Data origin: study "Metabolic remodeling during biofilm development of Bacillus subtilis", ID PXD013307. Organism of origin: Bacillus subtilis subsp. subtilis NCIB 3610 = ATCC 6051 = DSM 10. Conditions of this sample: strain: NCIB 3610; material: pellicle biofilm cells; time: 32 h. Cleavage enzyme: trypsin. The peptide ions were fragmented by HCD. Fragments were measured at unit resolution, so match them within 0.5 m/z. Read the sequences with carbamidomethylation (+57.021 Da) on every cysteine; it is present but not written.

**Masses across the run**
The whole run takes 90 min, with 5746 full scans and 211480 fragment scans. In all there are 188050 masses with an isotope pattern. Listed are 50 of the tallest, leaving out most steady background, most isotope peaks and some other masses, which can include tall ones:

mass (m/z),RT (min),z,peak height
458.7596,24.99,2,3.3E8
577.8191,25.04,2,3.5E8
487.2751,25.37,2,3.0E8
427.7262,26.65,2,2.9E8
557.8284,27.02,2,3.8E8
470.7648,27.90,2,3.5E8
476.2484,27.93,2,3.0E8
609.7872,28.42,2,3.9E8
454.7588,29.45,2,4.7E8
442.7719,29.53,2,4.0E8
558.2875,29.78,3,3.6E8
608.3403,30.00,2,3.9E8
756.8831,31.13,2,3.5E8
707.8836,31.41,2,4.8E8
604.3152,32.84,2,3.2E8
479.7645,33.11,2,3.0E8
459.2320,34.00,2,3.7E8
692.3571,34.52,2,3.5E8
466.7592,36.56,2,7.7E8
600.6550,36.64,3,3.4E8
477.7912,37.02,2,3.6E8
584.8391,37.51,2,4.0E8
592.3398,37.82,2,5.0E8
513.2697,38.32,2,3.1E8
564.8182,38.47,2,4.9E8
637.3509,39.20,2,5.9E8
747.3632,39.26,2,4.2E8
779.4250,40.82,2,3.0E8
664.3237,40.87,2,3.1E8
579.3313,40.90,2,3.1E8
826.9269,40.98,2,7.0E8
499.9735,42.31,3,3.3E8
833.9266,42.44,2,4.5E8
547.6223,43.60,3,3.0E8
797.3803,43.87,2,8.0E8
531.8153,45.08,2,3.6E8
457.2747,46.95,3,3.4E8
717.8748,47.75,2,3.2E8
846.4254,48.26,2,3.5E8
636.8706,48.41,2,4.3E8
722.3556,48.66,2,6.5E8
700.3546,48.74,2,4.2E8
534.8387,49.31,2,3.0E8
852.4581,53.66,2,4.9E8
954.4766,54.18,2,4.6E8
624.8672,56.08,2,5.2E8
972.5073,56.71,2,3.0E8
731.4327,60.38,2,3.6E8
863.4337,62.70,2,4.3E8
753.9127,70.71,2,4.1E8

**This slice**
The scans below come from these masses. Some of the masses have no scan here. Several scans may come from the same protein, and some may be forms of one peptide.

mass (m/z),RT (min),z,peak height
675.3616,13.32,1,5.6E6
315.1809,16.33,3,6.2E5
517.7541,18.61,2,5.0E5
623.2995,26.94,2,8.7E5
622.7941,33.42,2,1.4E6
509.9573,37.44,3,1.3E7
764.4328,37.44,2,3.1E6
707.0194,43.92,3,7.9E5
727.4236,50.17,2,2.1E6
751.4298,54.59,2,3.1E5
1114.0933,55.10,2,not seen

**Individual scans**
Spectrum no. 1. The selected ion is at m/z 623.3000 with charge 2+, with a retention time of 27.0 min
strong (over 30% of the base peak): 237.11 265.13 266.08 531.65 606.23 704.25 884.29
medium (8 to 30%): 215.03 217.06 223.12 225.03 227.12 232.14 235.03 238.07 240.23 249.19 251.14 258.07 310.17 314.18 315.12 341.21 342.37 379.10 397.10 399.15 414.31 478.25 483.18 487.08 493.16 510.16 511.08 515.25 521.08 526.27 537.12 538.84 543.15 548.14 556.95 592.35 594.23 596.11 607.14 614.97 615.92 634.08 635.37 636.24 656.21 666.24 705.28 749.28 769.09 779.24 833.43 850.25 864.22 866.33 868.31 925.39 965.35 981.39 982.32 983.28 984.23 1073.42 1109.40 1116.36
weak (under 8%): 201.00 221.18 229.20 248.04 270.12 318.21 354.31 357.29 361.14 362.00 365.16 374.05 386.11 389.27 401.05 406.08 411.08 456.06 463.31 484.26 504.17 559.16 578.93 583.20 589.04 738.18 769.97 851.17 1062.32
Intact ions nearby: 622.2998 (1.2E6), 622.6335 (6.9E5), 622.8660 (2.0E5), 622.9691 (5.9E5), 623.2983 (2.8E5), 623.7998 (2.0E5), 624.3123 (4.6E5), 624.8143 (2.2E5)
Fragment ions: -
Call: no reliable match

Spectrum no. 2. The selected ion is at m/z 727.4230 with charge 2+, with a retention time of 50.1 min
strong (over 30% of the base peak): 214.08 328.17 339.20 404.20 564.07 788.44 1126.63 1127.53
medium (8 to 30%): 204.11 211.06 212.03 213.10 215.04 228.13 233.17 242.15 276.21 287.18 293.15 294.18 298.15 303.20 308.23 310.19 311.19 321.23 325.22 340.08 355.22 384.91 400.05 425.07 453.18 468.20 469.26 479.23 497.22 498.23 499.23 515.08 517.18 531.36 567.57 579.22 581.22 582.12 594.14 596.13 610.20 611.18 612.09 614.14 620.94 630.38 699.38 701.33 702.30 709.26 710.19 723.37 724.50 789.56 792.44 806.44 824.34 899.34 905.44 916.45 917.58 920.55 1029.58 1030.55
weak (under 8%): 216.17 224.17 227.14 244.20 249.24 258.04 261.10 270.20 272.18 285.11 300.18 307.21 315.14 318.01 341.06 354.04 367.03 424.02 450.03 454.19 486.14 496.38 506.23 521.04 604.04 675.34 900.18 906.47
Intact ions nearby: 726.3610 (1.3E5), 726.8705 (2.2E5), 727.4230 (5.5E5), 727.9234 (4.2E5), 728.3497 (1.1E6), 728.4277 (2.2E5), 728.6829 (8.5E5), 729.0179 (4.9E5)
Fragment ions:
204.11 → y2 +GK
303.20 → y3 +V
404.20 → y4 +T
517.18 → y5 +L
630.38 → y6 +I
701.33 → y7 +A
788.44 → y8 +S
916.45 → y9 +Q
1029.58 → y10 +L
1126.63 → y11 +P
564.07 → y11²⁺
620.94 → y12²⁺ +N
214.08 → b2 +NV
328.17 → b3 +N
425.07 → b4 +P
824.34 → b8
285.11 → y3-H2O
506.23 → y10-H2O²⁺
310.19 → b3-H2O
311.19 → b3-NH3
806.44 → b8-H2O
300.18 → a3
789.56 → y8 iso1
917.58 → y9 iso1
1127.53 → y11 iso1
Call: NVNPLQSAILTVGK
Certainty: 99%

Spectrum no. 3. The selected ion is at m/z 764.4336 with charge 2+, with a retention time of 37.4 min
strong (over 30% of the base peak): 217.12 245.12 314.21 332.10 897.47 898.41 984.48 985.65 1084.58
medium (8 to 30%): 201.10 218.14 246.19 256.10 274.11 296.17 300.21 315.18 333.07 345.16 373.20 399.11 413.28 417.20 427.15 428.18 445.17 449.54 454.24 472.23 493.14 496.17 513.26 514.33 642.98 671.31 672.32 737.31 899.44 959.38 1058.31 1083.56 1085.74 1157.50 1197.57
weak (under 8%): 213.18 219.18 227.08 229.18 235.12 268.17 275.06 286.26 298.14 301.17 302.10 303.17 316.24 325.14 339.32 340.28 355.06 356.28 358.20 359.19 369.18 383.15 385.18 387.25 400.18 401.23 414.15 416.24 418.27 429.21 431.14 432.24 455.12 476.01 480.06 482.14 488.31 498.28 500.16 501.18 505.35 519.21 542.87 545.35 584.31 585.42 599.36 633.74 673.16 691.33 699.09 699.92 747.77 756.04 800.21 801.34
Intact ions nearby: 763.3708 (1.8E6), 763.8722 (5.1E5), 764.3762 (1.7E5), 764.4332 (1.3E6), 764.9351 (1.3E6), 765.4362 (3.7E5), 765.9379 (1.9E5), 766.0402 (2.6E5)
Fragment ions:
303.17 → y2 +KR
416.24 → y3 +I
513.26 → y4 +P
584.31 → y5 +A
671.31 → y6 +S
897.47 → y8 +PE
984.48 → y9 +S
1083.56 → y10 +V
245.12 → b2 +MI
332.10 → b3 +S
445.17 → b4 +I
227.08 → b2-H2O
314.21 → b3-H2O
427.15 → b4-H2O
217.12 → a2
417.20 → a4
1197.57 → a12
Call: MISIVSPESAPIKR
Certainty: 99%

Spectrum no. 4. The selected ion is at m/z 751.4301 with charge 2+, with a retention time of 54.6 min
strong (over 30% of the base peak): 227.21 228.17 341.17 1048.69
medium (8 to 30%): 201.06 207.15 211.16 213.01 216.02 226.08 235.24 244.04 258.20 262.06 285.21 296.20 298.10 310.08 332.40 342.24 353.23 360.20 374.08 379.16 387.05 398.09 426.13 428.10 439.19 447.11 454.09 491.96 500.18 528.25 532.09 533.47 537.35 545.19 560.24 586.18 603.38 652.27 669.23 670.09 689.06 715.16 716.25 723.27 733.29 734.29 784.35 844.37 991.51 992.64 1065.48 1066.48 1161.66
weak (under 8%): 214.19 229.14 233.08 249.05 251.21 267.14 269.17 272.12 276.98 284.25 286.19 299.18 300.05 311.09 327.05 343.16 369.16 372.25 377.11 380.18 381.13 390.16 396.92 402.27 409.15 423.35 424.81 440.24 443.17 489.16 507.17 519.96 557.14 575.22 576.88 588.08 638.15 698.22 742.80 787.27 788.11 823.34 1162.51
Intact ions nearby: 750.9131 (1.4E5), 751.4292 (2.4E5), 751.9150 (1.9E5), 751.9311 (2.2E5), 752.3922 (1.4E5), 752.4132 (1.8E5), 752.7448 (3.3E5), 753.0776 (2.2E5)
Fragment ions:
360.20 → y3 +ANR
447.11 → y4 +S
560.24 → y5 +I
787.27 → y7 +NI
844.37 → y8 +G
991.51 → y9 +F
1048.69 → y10 +G
1161.66 → y11 +I
227.21 → b2 +LI
341.17 → b3 +N
454.09 → b4 +I
272.12 → y2-NH3
698.22 → b7-NH3
992.64 → y9 iso1
1162.51 → y11 iso1
Call: LINIGFGNIISANR
Certainty: 99%

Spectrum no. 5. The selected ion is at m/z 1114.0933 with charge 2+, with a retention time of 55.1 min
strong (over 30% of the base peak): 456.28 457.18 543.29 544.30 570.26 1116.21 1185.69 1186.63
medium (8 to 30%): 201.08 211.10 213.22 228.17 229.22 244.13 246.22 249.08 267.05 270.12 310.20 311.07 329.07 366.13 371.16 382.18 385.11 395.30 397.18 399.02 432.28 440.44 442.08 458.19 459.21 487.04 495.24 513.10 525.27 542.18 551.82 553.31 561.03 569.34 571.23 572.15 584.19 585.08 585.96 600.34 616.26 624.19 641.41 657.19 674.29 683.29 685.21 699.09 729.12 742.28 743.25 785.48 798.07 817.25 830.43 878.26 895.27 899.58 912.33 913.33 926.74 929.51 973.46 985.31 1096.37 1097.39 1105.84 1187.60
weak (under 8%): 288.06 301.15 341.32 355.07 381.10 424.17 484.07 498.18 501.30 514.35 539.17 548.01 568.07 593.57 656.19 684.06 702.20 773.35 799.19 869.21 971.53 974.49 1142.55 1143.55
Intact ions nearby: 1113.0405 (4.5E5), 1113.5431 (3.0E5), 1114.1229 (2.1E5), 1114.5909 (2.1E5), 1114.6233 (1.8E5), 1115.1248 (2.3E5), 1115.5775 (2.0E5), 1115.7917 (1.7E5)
Fragment ions:
432.28 → y4
674.29 → y6 +IE
773.35 → y7 +V
973.46 → y9 +TV
1185.69 → y11 +PD
593.57 → y11²⁺
228.17 → b2 +IN
830.43 → b8
929.51 → b9 +V
543.29 → y5-H2O
211.10 → b2-NH3
267.05 → b3-H2O
912.33 → b9-NH3
913.33 → b9-NH3 iso1
974.49 → y9 iso1
Call: INGGSTWNVIPDTVVIEGTVR
Certainty: 99%

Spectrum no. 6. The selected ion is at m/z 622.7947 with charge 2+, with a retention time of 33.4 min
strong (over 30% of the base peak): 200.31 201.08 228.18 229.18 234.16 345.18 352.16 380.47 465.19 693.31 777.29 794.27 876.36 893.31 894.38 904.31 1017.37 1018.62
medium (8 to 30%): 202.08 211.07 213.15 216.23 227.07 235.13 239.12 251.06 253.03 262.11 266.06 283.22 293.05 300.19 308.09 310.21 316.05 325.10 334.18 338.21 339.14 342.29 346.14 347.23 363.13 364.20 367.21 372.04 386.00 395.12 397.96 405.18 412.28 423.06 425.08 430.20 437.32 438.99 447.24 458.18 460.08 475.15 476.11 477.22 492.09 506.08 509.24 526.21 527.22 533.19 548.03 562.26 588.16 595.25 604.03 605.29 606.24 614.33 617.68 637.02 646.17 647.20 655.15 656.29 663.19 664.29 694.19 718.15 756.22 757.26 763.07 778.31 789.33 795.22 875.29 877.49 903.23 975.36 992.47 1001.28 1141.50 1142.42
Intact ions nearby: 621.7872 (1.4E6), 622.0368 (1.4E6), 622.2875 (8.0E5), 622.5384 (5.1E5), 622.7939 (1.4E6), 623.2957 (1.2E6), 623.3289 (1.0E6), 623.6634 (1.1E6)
Fragment ions:
234.16 → y2 +SK
363.13 → y3 +E
526.21 → y4 +Y
655.15 → y5 +E
756.22 → y6 +T
903.23 → y7 +F
1017.37 → y8 +N
228.18 → b2 +NL
342.29 → b3 +N
211.07 → b2-NH3
325.10 → b3-NH3
200.31 → a2
509.24 → y4-NH3 or y8²⁺
Call: NLNFTEYESK
Certainty: 99%

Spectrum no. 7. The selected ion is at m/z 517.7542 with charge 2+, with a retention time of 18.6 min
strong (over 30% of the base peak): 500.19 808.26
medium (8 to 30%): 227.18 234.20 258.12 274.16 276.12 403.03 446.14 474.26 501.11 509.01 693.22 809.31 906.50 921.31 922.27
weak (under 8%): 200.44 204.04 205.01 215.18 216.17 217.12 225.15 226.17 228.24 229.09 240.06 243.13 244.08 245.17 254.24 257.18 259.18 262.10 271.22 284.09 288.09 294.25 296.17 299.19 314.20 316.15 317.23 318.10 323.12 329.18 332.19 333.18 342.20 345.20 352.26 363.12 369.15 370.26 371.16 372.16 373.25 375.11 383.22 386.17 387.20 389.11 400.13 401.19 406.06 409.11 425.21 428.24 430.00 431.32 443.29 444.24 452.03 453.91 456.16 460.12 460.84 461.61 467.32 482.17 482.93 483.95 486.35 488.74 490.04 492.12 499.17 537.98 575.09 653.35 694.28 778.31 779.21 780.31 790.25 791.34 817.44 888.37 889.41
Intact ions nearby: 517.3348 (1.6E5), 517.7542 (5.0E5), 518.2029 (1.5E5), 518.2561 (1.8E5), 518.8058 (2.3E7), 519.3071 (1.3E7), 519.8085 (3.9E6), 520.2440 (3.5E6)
Fragment ions:
234.20 → y2 +SK
363.12 → y3 +E
492.12 → y4 +E
693.22 → y6 +SN
808.26 → y7 +D
921.31 → y8 +L
227.18 → b2 +LL
342.20 → b3 +D
888.37 → b8
790.25 → y7-H2O
314.20 → a3
509.01 → parent-H2O²⁺
694.28 → y6 iso1
809.31 → y7 iso1
889.41 → b8 iso1
922.27 → y8 iso1
Call: LLDSNEESK
Certainty: 99%

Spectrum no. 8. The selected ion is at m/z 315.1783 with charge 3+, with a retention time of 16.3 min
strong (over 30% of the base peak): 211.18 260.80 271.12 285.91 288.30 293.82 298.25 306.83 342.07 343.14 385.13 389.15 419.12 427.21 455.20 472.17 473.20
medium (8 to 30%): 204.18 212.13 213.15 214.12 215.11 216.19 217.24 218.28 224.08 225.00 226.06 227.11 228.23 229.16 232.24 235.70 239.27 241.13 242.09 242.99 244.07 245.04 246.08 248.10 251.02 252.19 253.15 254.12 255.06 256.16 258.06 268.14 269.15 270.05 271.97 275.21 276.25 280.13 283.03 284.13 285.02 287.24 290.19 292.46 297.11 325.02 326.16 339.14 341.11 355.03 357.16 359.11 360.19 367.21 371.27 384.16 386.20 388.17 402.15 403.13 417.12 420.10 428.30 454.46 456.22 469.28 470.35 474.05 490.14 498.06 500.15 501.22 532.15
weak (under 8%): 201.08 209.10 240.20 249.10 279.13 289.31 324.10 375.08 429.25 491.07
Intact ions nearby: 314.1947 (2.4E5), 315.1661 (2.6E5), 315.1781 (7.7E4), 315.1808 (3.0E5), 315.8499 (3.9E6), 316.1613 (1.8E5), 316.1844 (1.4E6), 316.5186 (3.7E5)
Fragment ions: -
Call: unidentified

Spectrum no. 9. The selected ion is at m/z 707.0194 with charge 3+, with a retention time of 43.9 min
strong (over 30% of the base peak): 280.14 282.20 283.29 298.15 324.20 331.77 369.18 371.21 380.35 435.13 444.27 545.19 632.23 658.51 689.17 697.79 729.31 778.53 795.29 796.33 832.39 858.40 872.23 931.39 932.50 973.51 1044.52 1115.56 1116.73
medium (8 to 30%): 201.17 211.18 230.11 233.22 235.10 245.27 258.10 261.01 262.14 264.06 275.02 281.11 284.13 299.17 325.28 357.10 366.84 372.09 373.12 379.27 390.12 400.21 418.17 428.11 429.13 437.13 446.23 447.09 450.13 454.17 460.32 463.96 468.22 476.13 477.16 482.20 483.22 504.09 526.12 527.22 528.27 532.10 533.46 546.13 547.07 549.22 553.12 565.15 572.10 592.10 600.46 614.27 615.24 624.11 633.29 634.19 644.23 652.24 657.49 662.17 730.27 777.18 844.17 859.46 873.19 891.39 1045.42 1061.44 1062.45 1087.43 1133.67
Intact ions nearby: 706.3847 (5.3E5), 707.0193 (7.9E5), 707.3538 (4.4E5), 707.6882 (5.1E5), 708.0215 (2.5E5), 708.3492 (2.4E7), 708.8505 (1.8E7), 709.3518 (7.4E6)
Fragment ions:
444.27 → y4
545.19 → y5 +T
658.51 → y6 +I
858.40 → y8 +EA
973.51 → y9 +D
1087.43 → y10 +N
324.20 → b2 +WH
468.22 → b4 +SG
565.15 → b5 +P
662.17 → b6 +P
331.77 → b6²⁺
380.35 → b7²⁺ +P
872.23 → b8 +L
369.18 → y3-H2O
527.22 → y5-H2O
450.13 → b4-H2O
644.23 → b6-H2O
729.31 → y7 or y13²⁺
546.13 → y5 iso1
859.46 → y8 iso1
873.19 → b8 iso1
Call: WHSGPPPLCNDEAITGLVR
Certainty: 99%

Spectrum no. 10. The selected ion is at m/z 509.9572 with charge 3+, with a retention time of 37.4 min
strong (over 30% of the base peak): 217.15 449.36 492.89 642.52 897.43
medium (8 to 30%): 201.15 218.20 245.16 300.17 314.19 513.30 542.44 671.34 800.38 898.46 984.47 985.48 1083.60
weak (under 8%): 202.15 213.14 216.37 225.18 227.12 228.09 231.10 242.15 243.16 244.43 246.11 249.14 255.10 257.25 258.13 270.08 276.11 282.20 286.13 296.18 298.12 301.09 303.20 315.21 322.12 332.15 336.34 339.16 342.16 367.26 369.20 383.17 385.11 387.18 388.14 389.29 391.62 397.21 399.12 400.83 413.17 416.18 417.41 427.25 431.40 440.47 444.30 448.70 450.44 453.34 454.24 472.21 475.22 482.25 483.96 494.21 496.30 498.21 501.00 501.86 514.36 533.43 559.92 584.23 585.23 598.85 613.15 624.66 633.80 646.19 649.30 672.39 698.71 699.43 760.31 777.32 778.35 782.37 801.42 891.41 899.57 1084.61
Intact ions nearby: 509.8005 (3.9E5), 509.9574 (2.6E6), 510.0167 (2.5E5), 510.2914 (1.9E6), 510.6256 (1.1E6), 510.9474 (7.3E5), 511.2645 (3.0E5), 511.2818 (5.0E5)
Same neutral mass as scan 3, at another charge and at about the same time. Recurring here: that scan's b2, b3, y2, y4, y6, y8, y9 and y10.
Fragment ions:
303.20 → y2 +KR
513.30 → y4 +PI
671.34 → y6 +SA
800.38 → y7 +E
400.83 → y7²⁺
897.43 → y8 +P
449.36 → y8²⁺
300.17 → y8³⁺
984.47 → y9 +S
492.89 → y9²⁺
1083.60 → y10 +V
542.44 → y10²⁺
598.85 → y11²⁺ +I
642.52 → y12²⁺ +S
245.16 → b2 +MI
332.15 → b3 +S
496.30 → y4-NH3
227.12 → b2-H2O
314.19 → b3-H2O
427.25 → b4-H2O
217.15 → a2
514.36 → y4 iso1
672.39 → y6 iso1
801.42 → y7 iso1
898.46 → y8 iso1
985.48 → y9 iso1
1084.61 → y10 iso1
Call: MISIVSPESAPIKR
Certainty: 99%

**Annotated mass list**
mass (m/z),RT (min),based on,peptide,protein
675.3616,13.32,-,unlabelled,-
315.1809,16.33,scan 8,unlabelled,-
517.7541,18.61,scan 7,LLDSNEESK,sndA
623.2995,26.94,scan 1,unlabelled,-
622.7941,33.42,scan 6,NLNFTEYESK,yrhO
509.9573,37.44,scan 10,MISIVSPESAPIKR,remA
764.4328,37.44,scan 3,MISIVSPESAPIKR,remA
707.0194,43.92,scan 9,WHSGPPPLCNDEAITGLVR,sndA
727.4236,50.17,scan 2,NVNPLQSAILTVGK,sndA
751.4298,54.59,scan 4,LINIGFGNIISANR,remA
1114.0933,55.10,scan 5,INGGSTWNVIPDTVVIEGTVR,sndA

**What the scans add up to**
- Scans 2, 5, 7 and 9: 4 peptides of N-acetyl-L-cysteine deacetylase (sndA, O34980). These scans cover residues 250-284, 317-335 and 405-413 of its 416 residues.
- Scans 3, 4 and 10: 2 peptides of Extracellular matrix regulatory protein A (remA, Q7WY72). These scans cover residues 5-32 of its 89 residues.